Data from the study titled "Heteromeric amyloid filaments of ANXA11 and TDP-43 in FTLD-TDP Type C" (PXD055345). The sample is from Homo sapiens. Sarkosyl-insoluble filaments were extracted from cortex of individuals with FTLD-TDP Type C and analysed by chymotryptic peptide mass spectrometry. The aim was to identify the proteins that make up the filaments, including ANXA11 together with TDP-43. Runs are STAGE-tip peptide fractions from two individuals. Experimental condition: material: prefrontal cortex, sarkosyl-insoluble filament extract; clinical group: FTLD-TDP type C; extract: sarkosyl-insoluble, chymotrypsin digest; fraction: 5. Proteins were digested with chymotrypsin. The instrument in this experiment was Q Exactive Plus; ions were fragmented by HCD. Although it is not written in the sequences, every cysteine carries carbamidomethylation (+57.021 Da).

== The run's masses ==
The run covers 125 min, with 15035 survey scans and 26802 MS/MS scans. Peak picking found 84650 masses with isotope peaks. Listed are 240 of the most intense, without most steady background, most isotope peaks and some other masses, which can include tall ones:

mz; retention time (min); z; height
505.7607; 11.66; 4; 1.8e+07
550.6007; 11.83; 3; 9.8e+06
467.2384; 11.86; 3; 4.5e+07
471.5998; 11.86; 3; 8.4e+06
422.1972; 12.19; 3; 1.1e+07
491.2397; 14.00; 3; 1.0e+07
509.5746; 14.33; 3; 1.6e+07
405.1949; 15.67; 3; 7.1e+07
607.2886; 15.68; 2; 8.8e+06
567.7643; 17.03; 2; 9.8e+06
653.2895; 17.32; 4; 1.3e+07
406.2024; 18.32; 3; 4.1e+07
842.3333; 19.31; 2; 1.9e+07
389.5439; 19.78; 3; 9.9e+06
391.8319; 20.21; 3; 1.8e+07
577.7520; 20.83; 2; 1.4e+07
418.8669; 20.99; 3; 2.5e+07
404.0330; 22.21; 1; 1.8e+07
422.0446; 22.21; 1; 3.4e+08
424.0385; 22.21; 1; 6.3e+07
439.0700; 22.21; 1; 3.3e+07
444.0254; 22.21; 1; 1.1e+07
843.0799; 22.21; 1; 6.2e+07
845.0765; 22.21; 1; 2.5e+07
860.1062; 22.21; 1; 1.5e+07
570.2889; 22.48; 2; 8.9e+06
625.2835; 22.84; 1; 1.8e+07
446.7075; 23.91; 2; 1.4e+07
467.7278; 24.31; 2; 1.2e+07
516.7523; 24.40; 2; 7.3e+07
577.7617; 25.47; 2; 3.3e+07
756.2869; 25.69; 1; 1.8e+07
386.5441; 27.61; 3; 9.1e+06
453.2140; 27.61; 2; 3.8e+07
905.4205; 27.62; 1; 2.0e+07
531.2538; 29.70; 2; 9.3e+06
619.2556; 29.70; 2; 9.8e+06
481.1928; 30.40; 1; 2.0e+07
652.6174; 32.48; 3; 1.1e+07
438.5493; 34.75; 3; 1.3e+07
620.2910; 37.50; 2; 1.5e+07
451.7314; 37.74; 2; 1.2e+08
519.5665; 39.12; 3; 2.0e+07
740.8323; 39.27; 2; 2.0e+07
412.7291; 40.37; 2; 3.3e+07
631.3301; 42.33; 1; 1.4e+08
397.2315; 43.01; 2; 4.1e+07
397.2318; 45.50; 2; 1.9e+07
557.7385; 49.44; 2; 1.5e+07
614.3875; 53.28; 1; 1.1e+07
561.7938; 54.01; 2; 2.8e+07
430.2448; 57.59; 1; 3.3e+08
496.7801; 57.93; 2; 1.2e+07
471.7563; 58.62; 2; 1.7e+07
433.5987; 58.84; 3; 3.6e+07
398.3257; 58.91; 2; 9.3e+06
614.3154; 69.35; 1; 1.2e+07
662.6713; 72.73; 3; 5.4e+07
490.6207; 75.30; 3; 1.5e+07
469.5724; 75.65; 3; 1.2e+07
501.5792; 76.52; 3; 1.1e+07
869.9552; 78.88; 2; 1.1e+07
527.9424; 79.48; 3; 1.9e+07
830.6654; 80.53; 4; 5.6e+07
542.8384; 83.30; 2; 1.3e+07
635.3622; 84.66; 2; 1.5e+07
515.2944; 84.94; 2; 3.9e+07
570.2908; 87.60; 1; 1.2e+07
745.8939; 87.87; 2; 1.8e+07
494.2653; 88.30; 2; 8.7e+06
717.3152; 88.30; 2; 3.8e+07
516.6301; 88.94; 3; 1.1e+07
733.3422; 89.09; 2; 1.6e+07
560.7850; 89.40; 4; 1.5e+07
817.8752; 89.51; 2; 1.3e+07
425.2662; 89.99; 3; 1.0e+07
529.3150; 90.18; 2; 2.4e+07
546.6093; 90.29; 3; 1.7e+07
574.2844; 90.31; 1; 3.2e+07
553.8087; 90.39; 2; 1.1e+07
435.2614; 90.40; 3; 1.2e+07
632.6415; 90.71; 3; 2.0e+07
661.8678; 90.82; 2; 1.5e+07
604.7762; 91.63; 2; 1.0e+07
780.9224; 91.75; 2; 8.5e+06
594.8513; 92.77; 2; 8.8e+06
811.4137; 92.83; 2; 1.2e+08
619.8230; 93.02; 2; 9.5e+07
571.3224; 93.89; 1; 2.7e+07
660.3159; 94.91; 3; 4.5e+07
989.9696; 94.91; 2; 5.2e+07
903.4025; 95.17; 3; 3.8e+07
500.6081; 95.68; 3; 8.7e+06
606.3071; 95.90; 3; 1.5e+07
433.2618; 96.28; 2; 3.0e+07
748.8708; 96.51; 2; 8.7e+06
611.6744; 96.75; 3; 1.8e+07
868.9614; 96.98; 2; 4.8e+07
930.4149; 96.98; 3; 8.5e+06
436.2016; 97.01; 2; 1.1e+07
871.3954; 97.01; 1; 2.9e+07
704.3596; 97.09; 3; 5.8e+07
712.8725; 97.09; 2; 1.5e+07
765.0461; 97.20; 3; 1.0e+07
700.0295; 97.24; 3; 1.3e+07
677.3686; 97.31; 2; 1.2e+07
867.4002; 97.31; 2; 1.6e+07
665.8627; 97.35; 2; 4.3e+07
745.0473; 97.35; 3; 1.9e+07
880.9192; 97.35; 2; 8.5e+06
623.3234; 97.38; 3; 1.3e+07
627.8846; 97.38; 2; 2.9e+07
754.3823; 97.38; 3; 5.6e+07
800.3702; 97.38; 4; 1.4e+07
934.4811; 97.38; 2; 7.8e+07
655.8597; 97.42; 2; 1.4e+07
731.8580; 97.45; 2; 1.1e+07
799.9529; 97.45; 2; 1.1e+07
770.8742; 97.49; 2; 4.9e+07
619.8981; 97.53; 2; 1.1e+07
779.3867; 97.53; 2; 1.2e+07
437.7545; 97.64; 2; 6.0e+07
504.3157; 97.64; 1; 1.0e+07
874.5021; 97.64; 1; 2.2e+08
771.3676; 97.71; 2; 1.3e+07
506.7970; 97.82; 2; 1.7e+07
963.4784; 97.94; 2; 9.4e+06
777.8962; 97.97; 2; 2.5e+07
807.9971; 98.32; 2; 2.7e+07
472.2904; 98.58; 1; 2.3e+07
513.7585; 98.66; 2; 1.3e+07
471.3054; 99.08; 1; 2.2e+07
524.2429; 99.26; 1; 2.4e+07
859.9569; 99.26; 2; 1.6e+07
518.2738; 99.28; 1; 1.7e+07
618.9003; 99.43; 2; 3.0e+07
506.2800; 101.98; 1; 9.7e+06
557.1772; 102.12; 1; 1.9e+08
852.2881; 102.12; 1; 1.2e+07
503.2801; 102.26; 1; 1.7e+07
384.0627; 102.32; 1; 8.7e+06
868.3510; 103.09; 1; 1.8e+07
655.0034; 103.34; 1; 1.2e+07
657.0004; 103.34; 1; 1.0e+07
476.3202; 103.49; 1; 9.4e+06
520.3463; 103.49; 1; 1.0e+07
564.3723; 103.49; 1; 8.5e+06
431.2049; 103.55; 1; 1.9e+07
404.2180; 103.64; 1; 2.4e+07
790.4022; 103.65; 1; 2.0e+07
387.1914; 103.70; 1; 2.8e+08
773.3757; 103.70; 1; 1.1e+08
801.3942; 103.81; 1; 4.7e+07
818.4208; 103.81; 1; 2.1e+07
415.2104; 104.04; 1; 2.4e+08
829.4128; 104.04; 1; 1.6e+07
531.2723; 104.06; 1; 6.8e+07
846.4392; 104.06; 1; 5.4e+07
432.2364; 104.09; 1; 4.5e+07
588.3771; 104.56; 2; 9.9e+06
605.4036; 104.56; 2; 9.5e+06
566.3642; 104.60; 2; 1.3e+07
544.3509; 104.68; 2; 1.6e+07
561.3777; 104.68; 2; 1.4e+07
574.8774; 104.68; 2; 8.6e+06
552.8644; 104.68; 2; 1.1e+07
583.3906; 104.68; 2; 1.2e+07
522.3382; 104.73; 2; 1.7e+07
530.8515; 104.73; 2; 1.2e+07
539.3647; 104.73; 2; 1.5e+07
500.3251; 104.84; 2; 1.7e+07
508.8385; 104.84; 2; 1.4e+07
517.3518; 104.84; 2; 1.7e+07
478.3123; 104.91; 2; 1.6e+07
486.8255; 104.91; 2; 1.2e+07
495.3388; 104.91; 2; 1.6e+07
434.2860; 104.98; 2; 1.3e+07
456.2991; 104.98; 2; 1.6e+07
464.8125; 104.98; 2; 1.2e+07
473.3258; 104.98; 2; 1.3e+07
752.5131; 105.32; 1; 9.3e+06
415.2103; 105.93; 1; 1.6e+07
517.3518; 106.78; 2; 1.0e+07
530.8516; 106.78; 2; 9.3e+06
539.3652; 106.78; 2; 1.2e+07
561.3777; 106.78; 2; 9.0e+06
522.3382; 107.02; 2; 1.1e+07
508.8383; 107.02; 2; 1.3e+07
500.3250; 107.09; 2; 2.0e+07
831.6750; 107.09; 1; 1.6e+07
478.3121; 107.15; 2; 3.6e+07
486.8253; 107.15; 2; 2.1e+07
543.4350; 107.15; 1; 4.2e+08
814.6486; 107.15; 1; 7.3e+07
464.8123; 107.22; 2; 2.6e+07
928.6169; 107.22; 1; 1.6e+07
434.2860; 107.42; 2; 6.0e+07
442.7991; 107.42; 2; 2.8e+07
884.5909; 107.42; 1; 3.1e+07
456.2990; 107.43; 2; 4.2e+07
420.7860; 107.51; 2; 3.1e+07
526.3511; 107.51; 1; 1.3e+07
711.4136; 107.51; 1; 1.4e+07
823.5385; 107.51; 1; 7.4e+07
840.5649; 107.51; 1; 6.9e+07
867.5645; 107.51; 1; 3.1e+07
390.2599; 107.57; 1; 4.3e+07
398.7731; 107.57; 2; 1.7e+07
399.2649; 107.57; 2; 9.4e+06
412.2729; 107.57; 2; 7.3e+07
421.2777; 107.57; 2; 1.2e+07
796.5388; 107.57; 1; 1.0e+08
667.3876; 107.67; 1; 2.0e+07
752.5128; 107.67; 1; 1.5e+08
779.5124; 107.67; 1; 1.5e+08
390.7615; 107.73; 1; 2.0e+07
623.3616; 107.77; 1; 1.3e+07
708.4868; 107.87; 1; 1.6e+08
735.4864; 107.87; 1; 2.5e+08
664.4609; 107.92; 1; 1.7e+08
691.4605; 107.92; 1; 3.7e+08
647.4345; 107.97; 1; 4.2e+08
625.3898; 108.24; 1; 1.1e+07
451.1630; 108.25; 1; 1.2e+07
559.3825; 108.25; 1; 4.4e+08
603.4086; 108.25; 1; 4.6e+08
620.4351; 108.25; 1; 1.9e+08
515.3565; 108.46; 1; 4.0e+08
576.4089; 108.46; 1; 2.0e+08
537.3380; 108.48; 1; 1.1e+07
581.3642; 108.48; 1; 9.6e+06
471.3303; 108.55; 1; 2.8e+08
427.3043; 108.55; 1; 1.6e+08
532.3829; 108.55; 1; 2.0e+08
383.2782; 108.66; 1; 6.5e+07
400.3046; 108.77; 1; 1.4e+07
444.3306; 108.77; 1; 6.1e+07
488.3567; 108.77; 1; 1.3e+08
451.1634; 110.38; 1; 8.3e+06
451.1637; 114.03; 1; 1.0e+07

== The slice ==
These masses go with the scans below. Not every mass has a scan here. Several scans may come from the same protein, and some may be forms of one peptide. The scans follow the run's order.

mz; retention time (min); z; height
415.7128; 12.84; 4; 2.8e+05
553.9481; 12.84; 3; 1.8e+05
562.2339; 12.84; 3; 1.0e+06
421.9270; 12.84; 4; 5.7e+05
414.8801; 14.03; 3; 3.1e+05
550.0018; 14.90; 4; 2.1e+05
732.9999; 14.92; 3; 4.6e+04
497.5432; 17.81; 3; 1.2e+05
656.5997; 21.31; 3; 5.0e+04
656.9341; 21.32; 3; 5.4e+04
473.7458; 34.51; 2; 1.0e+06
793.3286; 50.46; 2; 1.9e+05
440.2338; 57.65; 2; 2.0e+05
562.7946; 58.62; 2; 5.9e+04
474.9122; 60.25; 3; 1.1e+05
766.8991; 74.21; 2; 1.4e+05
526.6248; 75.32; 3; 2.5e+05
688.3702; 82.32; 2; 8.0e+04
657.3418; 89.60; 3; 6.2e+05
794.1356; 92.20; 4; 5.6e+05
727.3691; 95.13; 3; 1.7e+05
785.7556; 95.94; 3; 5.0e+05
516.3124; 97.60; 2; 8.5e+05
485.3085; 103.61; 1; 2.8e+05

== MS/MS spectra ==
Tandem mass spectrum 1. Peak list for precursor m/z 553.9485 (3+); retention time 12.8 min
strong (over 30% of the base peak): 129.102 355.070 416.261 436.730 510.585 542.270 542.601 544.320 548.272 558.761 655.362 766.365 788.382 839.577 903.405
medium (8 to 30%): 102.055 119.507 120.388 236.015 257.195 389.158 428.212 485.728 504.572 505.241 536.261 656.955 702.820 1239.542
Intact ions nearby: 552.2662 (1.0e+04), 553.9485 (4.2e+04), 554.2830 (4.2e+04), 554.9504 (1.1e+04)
Top candidate: KKKDQEDDEQQRL
ID confidence: high
Source protein: Rab GTPase-binding effector protein 1 (RABEP1, Q15276)
Ion assignments: 102.055: imm. E | 129.102: b(2)++ | 257.195: b(2) | 416.261: y(3) | 428.212: b(7)-NH3++ | 436.730: b(7)++ | 485.728: b(8)-NH3++ | 542.270: int(EQQR) | 544.320: y(4) | 548.272: p-NH3+++ | 558.761: b(9)++ | 655.362: y(5)-H2O | 766.365: y(12)++ | 788.382: y(6) | 903.405: y(7)

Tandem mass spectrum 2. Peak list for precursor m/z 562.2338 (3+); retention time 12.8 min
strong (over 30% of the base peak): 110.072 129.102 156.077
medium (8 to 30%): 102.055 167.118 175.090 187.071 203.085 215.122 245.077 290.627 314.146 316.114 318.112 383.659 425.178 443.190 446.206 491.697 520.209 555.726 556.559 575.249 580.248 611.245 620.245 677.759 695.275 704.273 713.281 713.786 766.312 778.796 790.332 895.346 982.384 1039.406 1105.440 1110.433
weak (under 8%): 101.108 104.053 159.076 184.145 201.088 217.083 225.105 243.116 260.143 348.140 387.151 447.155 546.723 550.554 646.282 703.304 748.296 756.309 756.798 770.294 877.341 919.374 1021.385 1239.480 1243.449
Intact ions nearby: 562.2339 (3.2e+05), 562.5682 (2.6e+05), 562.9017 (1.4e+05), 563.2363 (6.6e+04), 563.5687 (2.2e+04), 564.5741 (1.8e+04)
Top candidate: KMADEAGSEADHEGTH
ID confidence: high
Source protein: Fibrinogen alpha chain (FGA, P02671)
Ion assignments: 101.108: a(1) | 102.055: imm. E | 104.053: imm. M | 110.072: imm. H | 156.077: y(1) | 159.076: int(GT) | 175.090: int(MA-CO) | 187.071: int(AD) | 201.088: int(EA) | 203.085: int(MA) | 217.083: int(SE) | 243.116: b(2)-NH3 | 245.077: int(DE) | 260.143: b(2) | 290.627: y(5)++ | 314.146: y(3) | 316.114: int(ADE) | 318.112: int(MAD) | 348.140: y(6)++ | 383.659: y(7)++ | 387.151: int(ADEA) | 425.178: y(4)-H2O | 443.190: y(4) | 446.206: b(4) | 447.155: int(MADE) | 491.697: y(9)++ | 520.209: y(10)++ | 546.723: y(11)-H2O++ | 555.726: y(11)++ | 556.559: p-NH3+++ | 575.249: b(5) | 580.248: y(5) | 611.245: y(12)-H2O++ | 620.245: y(12)++ | 646.282: b(6) | 677.759: y(13)++ | 695.275: y(6) | 703.304: b(7) | 704.273: y(14)-H2O++ | 713.281: y(14)++ | 713.786: y(14)++ iso1 | 748.296: y(7)-H2O | 756.309: b(15)-H2O++ | 756.798: b(15)-NH3++ | 766.312: y(7) | 778.796: y(15)++ | 790.332: b(8) | 877.341: y(8)-H2O | 895.346: y(8) | 919.374: b(9) | 982.384: y(9) | 1021.385: y(10)-H2O | 1039.406: y(10) | 1105.440: b(11) | 1110.433: y(11) | 1239.480: y(12)

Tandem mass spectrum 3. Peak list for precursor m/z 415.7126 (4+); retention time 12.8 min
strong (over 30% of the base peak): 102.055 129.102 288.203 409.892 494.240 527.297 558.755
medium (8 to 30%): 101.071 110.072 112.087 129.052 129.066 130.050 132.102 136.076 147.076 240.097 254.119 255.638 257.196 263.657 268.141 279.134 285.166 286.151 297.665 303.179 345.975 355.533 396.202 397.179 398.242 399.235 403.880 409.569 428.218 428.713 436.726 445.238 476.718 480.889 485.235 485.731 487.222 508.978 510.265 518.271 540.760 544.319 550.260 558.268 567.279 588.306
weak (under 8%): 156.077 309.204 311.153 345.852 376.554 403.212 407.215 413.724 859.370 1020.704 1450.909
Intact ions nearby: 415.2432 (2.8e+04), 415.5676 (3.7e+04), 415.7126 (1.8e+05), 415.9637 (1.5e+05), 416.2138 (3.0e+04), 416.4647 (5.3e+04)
The same neutral mass as scan 1, in a different charge state and at about the same time. Shared peaks include scan 1's b(2), b(2)++, b(7)++, b(9)++ and y(4).
Top candidate: KKKDQEDDEQQRL
ID confidence: high
Source protein: Rab GTPase-binding effector protein 1 (RABEP1, Q15276)
Ion assignments: 101.071: imm. Q | 102.055: imm. E | 112.087: imm. R-NH3 | 129.102: b(2)++ | 132.102: y(1) | 257.196: b(2) | 285.166: int(QR) | 288.203: y(2) | 399.235: y(3)-NH3 | 428.218: b(7)-NH3++ | 436.726: b(7)++ | 485.235: b(8)-H2O++ | 485.731: b(8)-NH3++ | 494.240: b(8)++ | 527.297: y(4)-NH3 | 544.319: y(4) | 558.755: b(9)++

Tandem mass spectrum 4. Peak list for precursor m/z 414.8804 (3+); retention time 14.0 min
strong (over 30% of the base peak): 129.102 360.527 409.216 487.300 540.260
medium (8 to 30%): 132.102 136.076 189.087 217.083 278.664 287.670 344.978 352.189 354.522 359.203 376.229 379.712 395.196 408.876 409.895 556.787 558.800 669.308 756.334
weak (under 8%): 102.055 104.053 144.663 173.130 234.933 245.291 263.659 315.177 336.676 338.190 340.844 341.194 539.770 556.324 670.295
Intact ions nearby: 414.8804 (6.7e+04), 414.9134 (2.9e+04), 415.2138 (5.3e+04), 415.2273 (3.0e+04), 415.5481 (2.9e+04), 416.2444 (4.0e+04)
Top candidate: RTTKSEMARY
ID confidence: high
Source protein: Neurofilament light polypeptide (NEFL, P07196)
Ion assignments: 102.055: imm. E | 104.053: imm. M | 136.076: imm. Y | 189.087: int(SE-CO) | 217.083: int(SE) | 278.664: b(5)-H2O++ | 287.670: b(5)++ | 341.194: b(3)-H2O | 352.189: b(6)++ | 359.203: b(3) | 408.876: p-H2O+++ | 409.216: y(3) | 487.300: b(4) | 540.260: y(4) | 556.324: b(5)-H2O | 669.308: y(5) | 756.334: y(6)

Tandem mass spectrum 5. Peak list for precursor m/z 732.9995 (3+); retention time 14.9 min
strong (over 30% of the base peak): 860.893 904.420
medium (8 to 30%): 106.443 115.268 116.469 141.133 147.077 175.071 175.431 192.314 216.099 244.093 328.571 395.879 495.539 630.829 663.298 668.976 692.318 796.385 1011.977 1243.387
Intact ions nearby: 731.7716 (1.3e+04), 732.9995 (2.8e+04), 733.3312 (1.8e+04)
Top candidate: SSSQSEESDLGEGGKKRESEA
ID confidence: fairly high
Source protein: DCC-interacting protein 13-alpha (APPL1, Q9UKG1)
Ion assignments: 147.077: a(2) | 175.071: b(2) | 216.099: int(SQ) | 244.093: b(3)-H2O | 630.829: y(12)++ | 796.385: y(15)++ | 860.893: y(16)++ | 904.420: y(17)++ | 1011.977: y(19)++

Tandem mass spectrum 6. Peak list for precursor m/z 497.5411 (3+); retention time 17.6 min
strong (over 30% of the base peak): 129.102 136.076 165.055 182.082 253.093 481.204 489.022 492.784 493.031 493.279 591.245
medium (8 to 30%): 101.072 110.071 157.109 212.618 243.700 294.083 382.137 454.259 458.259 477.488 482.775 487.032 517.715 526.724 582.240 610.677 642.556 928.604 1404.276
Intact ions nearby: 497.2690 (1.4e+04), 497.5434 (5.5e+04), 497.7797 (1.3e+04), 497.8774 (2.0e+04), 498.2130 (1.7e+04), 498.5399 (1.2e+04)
Top candidate: DHEVEGGRGDEQY
ID confidence: high
Source protein: Dedicator of cytokinesis protein 1 (DOCK1, Q14185) (or a close relative)
Ion assignments: 101.072: imm. Q | 110.071: imm. H | 136.076: imm. Y | 182.082: y(1) | 253.093: b(2) | 382.137: b(3) | 481.204: b(4) | 517.715: b(10)-H2O++ | 526.724: b(10)++ | 582.240: b(11)-H2O++ | 591.245: b(11)++

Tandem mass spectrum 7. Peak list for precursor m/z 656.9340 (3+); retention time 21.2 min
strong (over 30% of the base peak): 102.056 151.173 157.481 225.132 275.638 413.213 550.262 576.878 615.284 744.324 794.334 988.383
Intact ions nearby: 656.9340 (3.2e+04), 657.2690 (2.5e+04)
Top candidate: RSQENEEDGEEDPDRY as its M+1 isotope
ID confidence: fairly high
Source protein: Presenilin-2 (PSEN2, P49810)
Ion assignments: 102.056: imm. E | 275.638: y(4)++ | 550.262: y(4) | 615.284: b(5) | 744.324: b(6) | 794.334: y(6) | 988.383: b(8)

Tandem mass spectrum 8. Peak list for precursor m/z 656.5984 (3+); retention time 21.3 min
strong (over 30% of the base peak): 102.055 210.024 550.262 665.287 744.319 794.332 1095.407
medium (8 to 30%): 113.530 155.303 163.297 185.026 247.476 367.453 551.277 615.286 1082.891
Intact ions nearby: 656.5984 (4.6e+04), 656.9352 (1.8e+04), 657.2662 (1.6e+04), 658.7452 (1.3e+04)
Top candidate: RSQENEEDGEEDPDRY
ID confidence: fairly high
Source protein: Presenilin-2 (PSEN2, P49810)
Ion assignments: 102.055: imm. E | 550.262: y(4) | 615.286: b(5) | 665.287: y(5) | 744.319: b(6) | 794.332: y(6) | 1095.407: y(9)

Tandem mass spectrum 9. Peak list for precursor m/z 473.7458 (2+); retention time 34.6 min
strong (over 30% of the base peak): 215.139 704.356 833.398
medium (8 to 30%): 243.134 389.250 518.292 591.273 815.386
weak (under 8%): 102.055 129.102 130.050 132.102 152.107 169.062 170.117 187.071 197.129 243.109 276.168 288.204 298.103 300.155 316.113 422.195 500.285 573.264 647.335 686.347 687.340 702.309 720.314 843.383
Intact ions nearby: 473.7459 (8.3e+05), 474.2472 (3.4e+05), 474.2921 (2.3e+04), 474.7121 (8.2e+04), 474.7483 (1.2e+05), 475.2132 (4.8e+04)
Top candidate: LEGEETRL
ID confidence: high
Source protein: Neurofilament light polypeptide (NEFL, P07196)
Ion assignments: 102.055: imm. E | 132.102: y(1) | 169.062: int(EG-H2O) | 187.071: int(EG) | 215.139: a(2) | 243.134: b(2) | 288.204: y(2) | 298.103: int(EGE-H2O) | 300.155: b(3) | 316.113: int(EGE) | 389.250: y(3) | 500.285: y(4)-H2O | 518.292: y(4) | 647.335: y(5) | 686.347: y(6)-H2O | 704.356: y(6) | 815.386: b(7) | 833.398: y(7)

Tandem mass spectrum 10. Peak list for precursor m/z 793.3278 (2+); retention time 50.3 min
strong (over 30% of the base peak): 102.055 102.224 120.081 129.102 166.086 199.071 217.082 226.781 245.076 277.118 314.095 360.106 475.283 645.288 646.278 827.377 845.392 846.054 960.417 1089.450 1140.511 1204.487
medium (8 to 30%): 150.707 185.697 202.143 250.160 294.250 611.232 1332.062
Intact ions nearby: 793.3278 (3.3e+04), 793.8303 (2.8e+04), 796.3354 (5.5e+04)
Top candidate: KASGDGESLDEDSEF
ID confidence: high
Source protein: Nucleosome assembly protein 1-like 4 (NAP1L4, Q99733)
Ion assignments: 102.055: imm. E | 120.081: imm. F | 166.086: y(1) | 199.071: int(ES-H2O) | 217.082: int(ES) | 245.076: int(DE) | 277.118: y(2)-H2O | 645.288: b(7) | 646.278: b(13)++ | 827.377: b(9)-H2O | 845.392: b(9) | 960.417: b(10) | 1089.450: b(11) | 1204.487: b(12)

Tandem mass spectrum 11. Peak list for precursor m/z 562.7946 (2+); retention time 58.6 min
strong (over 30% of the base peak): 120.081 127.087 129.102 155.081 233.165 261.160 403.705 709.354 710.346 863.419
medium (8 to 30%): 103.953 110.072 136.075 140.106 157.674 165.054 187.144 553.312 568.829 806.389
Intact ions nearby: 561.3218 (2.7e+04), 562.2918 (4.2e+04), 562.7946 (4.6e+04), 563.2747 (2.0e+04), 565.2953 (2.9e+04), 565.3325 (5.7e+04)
Top candidate: LFGPPGTGKSY as its M+1 isotope
ID confidence: fairly high
Source protein: Vacuolar protein sorting-associated protein 4A (VPS4A, Q9UN37) (or a close relative)
Ion assignments: 120.081: imm. F | 127.087: int(GP-CO) | 136.075: imm. Y | 155.081: int(GP) | 233.165: a(2) | 261.160: b(2) | 403.705: y(8)++ | 709.354: y(7) | 806.389: y(8) | 863.419: y(9)

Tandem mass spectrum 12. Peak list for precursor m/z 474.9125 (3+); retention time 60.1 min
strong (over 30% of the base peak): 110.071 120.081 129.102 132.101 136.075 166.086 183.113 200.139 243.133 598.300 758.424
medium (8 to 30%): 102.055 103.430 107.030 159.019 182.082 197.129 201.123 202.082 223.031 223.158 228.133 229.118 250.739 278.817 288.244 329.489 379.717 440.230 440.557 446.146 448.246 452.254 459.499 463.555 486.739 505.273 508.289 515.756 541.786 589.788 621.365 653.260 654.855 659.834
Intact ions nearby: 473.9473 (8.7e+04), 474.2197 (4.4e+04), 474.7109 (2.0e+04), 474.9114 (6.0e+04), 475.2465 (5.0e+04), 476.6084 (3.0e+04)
Top candidate: NLGENHHLRVSF
ID confidence: high
Source protein: Polypyrimidine tract-binding protein 2 (PTBP2, Q9UKA9)
Ion assignments: 102.055: imm. E | 110.071: imm. H | 120.081: imm. F | 166.086: y(1) | 200.139: a(2) | 228.133: b(2) | 379.717: y(6)++ | 448.246: y(7)++ | 505.273: y(8)++ | 508.289: y(4) | 589.788: y(10)-NH3++ | 598.300: y(10)++ | 621.365: y(5) | 654.855: y(11)++ | 758.424: y(6)

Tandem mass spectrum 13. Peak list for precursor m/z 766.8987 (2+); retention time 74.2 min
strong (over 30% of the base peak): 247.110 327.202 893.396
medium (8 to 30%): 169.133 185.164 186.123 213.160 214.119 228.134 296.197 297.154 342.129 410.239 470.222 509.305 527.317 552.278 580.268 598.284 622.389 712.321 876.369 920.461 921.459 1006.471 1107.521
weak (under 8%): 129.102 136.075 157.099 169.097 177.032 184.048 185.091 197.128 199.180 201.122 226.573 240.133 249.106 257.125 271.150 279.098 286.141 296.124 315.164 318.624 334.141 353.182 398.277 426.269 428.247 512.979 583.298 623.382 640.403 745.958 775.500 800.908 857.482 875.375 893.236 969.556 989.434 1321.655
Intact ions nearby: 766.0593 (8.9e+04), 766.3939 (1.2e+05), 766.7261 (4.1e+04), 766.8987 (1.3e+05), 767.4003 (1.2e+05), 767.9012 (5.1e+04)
Top candidate: VINVTLPDEKQNY
ID confidence: high
Source protein: ATP-dependent RNA helicase DDX1 (DDX1, Q92499)
Ion assignments: 136.075: imm. Y | 185.164: a(2) | 186.123: int(NV-CO) | 201.122: int(VT) | 213.160: b(2) | 214.119: int(NV) | 228.134: int(IN) | 279.098: y(2)-NH3 | 296.124: y(2) | 297.154: int(NVT-H2O) | 315.164: int(NVT) | 327.202: b(3) | 342.129: int(PDE) | 398.277: a(4) | 426.269: b(4) | 428.247: int(INVT) | 470.222: int(PDEK) | 509.305: b(5)-H2O | 527.317: b(5) | 552.278: y(4) | 598.284: int(PDEKQ) | 622.389: b(6)-H2O | 623.382: b(6)-NH3 | 640.403: b(6) | 712.321: int(PDEKQN) | 875.375: y(7)-H2O | 876.369: y(7)-NH3 | 893.396: y(7) | 1006.471: y(8) | 1107.521: y(9)

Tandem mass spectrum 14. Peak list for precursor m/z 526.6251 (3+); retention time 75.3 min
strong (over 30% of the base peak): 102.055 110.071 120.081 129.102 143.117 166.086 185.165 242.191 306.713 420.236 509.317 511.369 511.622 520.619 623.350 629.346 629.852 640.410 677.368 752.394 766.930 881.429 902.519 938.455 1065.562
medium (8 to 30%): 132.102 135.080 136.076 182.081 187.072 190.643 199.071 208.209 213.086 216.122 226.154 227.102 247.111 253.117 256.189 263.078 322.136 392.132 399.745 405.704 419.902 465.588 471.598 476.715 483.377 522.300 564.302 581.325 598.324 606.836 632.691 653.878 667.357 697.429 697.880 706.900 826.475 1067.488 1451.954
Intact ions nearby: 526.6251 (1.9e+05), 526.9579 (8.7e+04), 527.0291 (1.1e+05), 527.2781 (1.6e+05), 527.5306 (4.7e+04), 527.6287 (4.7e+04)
Top candidate: RKLLEGEETRLSF
ID confidence: high
Source protein: Neurofilament light polypeptide (NEFL, P07196)
Ion assignments: 102.055: imm. E | 120.081: imm. F | 166.086: y(1) | 190.643: b(3)-H2O++ | 253.117: y(2) | 256.189: b(4)++ | 483.377: a(4) | 511.369: b(4) | 520.619: p-H2O+++ | 522.300: y(4) | 598.324: b(10)-NH3++ | 606.836: b(10)++ | 623.350: y(5) | 640.410: b(5) | 697.429: b(6) | 697.880: b(12)-H2O++ | 706.900: b(12)++ | 752.394: y(6) | 826.475: b(7) | 881.429: y(7) | 938.455: y(8) | 1067.488: y(9)

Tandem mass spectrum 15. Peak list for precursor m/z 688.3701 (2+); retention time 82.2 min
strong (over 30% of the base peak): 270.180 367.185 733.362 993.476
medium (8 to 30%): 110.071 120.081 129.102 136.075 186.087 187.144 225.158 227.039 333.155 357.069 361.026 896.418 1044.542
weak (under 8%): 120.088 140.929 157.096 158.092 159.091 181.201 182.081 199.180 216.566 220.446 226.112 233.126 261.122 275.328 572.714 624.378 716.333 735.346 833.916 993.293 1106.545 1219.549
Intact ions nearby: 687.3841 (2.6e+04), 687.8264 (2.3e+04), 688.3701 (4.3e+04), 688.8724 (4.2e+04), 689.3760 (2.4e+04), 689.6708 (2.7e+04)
Top candidate: GVIIPYPPSNRY
ID confidence: high
Source protein: Cytoplasmic FMR1-interacting protein 2 (CYFIP2, Q96F07)
Ion assignments: 129.102: a(2) | 136.075: imm. Y | 157.096: b(2) | 182.081: y(1) | 233.126: int(PY-CO) | 261.122: int(PY) | 270.180: b(3) | 367.185: y(6)++ | 716.333: y(6)-NH3 | 733.362: y(6) | 896.418: y(7) | 993.476: y(8) | 1106.545: y(9)

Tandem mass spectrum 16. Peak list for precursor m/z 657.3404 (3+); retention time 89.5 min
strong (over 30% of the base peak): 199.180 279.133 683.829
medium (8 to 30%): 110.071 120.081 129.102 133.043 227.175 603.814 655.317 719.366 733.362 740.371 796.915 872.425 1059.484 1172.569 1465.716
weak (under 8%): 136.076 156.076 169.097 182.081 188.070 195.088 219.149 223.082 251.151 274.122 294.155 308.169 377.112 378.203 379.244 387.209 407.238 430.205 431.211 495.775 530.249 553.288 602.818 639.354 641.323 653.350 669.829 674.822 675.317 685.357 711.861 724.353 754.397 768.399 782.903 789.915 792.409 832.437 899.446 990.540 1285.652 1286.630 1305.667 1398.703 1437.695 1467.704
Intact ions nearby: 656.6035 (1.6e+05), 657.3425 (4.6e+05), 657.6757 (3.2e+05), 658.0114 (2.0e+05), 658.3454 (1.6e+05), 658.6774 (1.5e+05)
Top candidate: LICTDVAARGIDIHGVPY
ID confidence: fairly high
Source protein: ATP-dependent RNA helicase DDX1 (DDX1, Q92499)
Ion assignments: 110.071: imm. H | 133.043: imm. C(cam) | 136.076: imm. Y | 182.081: y(1) | 195.088: int(HG) | 199.180: a(2) | 227.175: b(2) | 251.151: int(IH) | 274.122: int(IC) | 279.133: y(2) | 294.155: int(HGV) | 308.169: int(IHG) | 377.112: int(CTD) | 378.203: y(3) | 387.209: b(3) | 407.238: int(IHGV) | 685.357: y(6) | 733.362: y(14)-NH3++ | 768.399: b(14)++ | 792.409: y(15)++ | 796.915: b(15)++ | 872.425: y(16)++ | 1285.652: b(12)

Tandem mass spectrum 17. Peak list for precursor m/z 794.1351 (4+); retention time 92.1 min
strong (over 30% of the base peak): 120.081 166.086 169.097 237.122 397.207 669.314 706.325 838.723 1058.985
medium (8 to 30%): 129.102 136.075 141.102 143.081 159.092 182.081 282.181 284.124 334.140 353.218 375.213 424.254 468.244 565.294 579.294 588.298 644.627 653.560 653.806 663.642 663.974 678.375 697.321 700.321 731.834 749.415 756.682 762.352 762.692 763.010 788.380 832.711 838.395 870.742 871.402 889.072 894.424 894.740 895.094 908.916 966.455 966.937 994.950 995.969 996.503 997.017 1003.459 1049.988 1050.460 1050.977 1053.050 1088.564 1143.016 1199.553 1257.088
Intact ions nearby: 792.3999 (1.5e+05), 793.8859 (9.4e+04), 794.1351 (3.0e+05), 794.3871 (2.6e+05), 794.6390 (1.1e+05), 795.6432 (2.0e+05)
Top candidate: NNDKSRDYTRPDLPSGDGQPALDPAIAAAF as its M+1 isotope
ID confidence: fairly high
Source protein: Polypyrimidine tract-binding protein 2 (PTBP2, Q9UKA9)
Ion assignments: 120.081: imm. F | 136.075: imm. Y | 141.102: int(PA-CO) | 143.081: int(AA) | 166.086: y(1) | 169.097: int(PA) | 237.122: y(2) | 282.181: int(PAL) | 284.124: int(DPA) | 353.218: int(PAIA) | 397.207: int(PALD) | 424.254: int(PAIAA) | 565.294: int(PALDPA) | 644.627: b(17)+++ | 663.642: b(18)+++ | 663.974: b(18)+++ iso1 | 706.325: b(19)+++ | 731.834: b(12)++ | 762.352: b(21)+++ | 762.692: b(21)+++ iso1 | 788.380: b(13)++ | 838.395: b(23)+++ | 838.723: b(23)+++ iso1 | 870.742: b(24)+++ | 871.402: b(15)-H2O++ | 894.424: b(25)+++ | 908.916: b(16)++ | 966.455: b(17)++ | 994.950: b(18)++ | 1049.988: b(19)-H2O++ | 1050.460: b(19)-NH3++ | 1058.985: b(19)++ | 1143.016: b(21)++ | 1199.553: b(22)++ | 1257.088: b(23)++

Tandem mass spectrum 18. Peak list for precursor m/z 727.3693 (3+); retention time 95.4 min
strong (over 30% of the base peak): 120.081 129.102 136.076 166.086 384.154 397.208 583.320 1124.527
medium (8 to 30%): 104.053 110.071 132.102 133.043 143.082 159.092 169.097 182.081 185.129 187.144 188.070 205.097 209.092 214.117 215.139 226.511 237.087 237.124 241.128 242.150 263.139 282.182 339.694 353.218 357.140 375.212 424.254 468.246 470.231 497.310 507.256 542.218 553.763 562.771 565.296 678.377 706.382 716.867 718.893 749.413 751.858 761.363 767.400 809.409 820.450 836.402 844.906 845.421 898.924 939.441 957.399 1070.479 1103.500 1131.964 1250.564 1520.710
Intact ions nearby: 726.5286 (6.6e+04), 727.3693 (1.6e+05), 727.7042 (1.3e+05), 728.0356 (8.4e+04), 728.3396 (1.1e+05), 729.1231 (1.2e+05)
Top candidate: TRPDLPSGDGQPALDPAIAAAF
ID confidence: fairly high
Source protein: Polypyrimidine tract-binding protein 2 (PTBP2, Q9UKA9)
Ion assignments: 120.081: imm. F | 166.086: y(1) | 214.117: int(AAA) | 237.124: y(2) | 241.128: b(2)-NH3 | 282.182: int(PAL) | 353.218: int(PAIA) | 357.140: int(PSGD) | 397.208: int(PALD) | 424.254: int(PAIAA) | 470.231: b(4) | 542.218: int(PSGDGQ) | 553.763: b(11)-H2O++ | 562.771: b(11)++ | 565.296: b(5)-H2O | 583.320: b(5) | 751.858: b(15)-H2O++ | 767.400: b(7) | 809.409: b(16)++ | 836.402: b(17)-NH3++ | 844.906: b(17)++ | 939.441: b(9) | 1124.527: b(11) | 1520.710: b(15)

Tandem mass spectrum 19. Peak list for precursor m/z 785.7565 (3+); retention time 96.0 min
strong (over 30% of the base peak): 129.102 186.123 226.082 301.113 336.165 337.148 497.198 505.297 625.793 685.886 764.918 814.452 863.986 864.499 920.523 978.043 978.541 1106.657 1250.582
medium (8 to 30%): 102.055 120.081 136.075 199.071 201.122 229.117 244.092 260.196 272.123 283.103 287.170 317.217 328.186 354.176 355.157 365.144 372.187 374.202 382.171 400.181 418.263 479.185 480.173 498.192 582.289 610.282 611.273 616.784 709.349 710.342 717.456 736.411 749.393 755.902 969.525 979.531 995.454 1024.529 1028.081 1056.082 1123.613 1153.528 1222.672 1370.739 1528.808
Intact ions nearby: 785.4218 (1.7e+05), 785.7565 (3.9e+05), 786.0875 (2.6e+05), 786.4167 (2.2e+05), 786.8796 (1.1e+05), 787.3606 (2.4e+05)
Top candidate: ENGVDIVVGTPGRLDDLVSTGKL as its M+1 isotope
ID confidence: high
Source protein: ATP-dependent RNA helicase DDX1 (DDX1, Q92499)
Ion assignments: 102.055: a(1) | 186.123: int(GK) | 201.122: y(4)-NH3++ | 226.082: b(2)-H2O | 229.117: int(DI) | 244.092: b(2) | 260.196: y(2) | 272.123: int(GVD) | 283.103: b(3)-H2O | 287.170: int(TGK) | 301.113: b(3) | 317.217: y(3) | 328.186: int(VDI) | 372.187: a(4) | 374.202: int(STGK) | 382.171: b(4)-H2O | 400.181: b(4) | 418.263: y(4) | 497.198: b(5)-H2O | 505.297: y(5) | 610.282: b(6)-H2O | 685.886: y(13)++ | 709.349: b(7)-H2O | 710.342: b(7)-NH3 | 717.456: y(7) | 736.411: y(14)++ | 764.918: y(15)++ | 814.452: y(16)++ | 863.986: y(17)++ | 920.523: y(18)++ | 969.525: y(19)-NH3++ | 978.043: y(19)++ | 978.541: y(19)++ iso1 | 1056.082: y(21)++

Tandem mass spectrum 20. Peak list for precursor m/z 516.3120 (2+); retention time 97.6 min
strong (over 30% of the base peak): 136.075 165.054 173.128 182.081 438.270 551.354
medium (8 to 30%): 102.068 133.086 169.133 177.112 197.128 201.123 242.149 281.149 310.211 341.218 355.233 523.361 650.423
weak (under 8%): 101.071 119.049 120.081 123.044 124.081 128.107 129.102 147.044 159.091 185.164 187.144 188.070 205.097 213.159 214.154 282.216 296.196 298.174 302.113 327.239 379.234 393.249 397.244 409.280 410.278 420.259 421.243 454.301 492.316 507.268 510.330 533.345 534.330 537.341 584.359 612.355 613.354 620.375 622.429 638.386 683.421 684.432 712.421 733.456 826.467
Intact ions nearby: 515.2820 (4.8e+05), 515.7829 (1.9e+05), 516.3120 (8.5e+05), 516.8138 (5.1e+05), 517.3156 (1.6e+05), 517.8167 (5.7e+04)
Top candidate: SIPVIQIVY
ID confidence: high
Source protein: ATP-dependent RNA helicase DDX1 (DDX1, Q92499)
Ion assignments: 101.071: imm. Q | 136.075: imm. Y | 173.128: a(2) | 182.081: y(1) | 201.123: b(2) | 281.149: y(2) | 298.174: b(3) | 310.211: int(IPV) | 341.218: int(VIQ) | 355.233: int(IQI) | 379.234: b(4)-H2O | 397.244: b(4) | 438.270: int(PVIQ) | 454.301: int(VIQI) | 492.316: b(5)-H2O | 510.330: b(5) | 551.354: int(PVIQI) | 620.375: b(6)-H2O | 638.386: b(6) | 650.423: int(PVIQIV) | 733.456: b(7)-H2O

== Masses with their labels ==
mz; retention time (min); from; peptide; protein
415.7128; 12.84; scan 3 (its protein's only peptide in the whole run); KKKDQEDDEQQRL; RABEP1 (rests on one peptide)
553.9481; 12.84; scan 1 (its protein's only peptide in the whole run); KKKDQEDDEQQRL; RABEP1 (rests on one peptide)
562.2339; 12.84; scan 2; KMADEAGSEADHEGTH; FGA
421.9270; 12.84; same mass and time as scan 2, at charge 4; KMADEAGSEADHEGTH; FGA
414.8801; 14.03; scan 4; RTTKSEMARY; NEFL
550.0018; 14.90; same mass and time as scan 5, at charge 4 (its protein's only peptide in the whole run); SSSQSEESDLGEGGKKRESEA; APPL1 (rests on one peptide)
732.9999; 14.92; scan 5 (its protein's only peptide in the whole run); SSSQSEESDLGEGGKKRESEA; APPL1 (rests on one peptide)
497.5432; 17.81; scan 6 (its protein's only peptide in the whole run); DHEVEGGRGDEQY; DOCK1 (or a close relative) (rests on one peptide)
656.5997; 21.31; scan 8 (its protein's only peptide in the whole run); RSQENEEDGEEDPDRY; PSEN2 (rests on one peptide)
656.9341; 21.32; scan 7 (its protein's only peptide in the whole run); RSQENEEDGEEDPDRY as its M+1 isotope; PSEN2 (rests on one peptide)
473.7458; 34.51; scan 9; LEGEETRL; NEFL
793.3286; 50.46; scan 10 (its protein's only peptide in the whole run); KASGDGESLDEDSEF; NAP1L4 (rests on one peptide)
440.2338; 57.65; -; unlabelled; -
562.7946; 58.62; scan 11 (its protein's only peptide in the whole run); LFGPPGTGKSY as its M+1 isotope; VPS4A (or a close relative) (rests on one peptide)
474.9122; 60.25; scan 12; NLGENHHLRVSF; PTBP2
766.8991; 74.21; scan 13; VINVTLPDEKQNY; DDX1
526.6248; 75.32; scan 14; RKLLEGEETRLSF; NEFL
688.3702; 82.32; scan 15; GVIIPYPPSNRY; CYFIP2
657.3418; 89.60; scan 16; LICTDVAARGIDIHGVPY; DDX1
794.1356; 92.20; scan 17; NNDKSRDYTRPDLPSGDGQPALDPAIAAAF as its M+1 isotope; PTBP2
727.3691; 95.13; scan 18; TRPDLPSGDGQPALDPAIAAAF; PTBP2
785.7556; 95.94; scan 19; ENGVDIVVGTPGRLDDLVSTGKL as its M+1 isotope; DDX1
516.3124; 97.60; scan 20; SIPVIQIVY; DDX1
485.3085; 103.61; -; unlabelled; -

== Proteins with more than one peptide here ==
- Scans 4, 9 and 14: 3 peptides of Neurofilament light polypeptide (NEFL, P07196). These scans cover residues 359-368 and 390-402 of its 543 residues.
- Scans 12, 17 and 18: 3 peptides of Polypyrimidine tract-binding protein 2 (PTBP2, Q9UKA9). These scans cover residues 265-294 and 515-526 of its 531 residues.
- Scans 13, 16, 19 and 20: 4 peptides of ATP-dependent RNA helicase DDX1 (DDX1, Q92499). These scans cover residues 57-65, 337-359 and 569-599 of its 740 residues.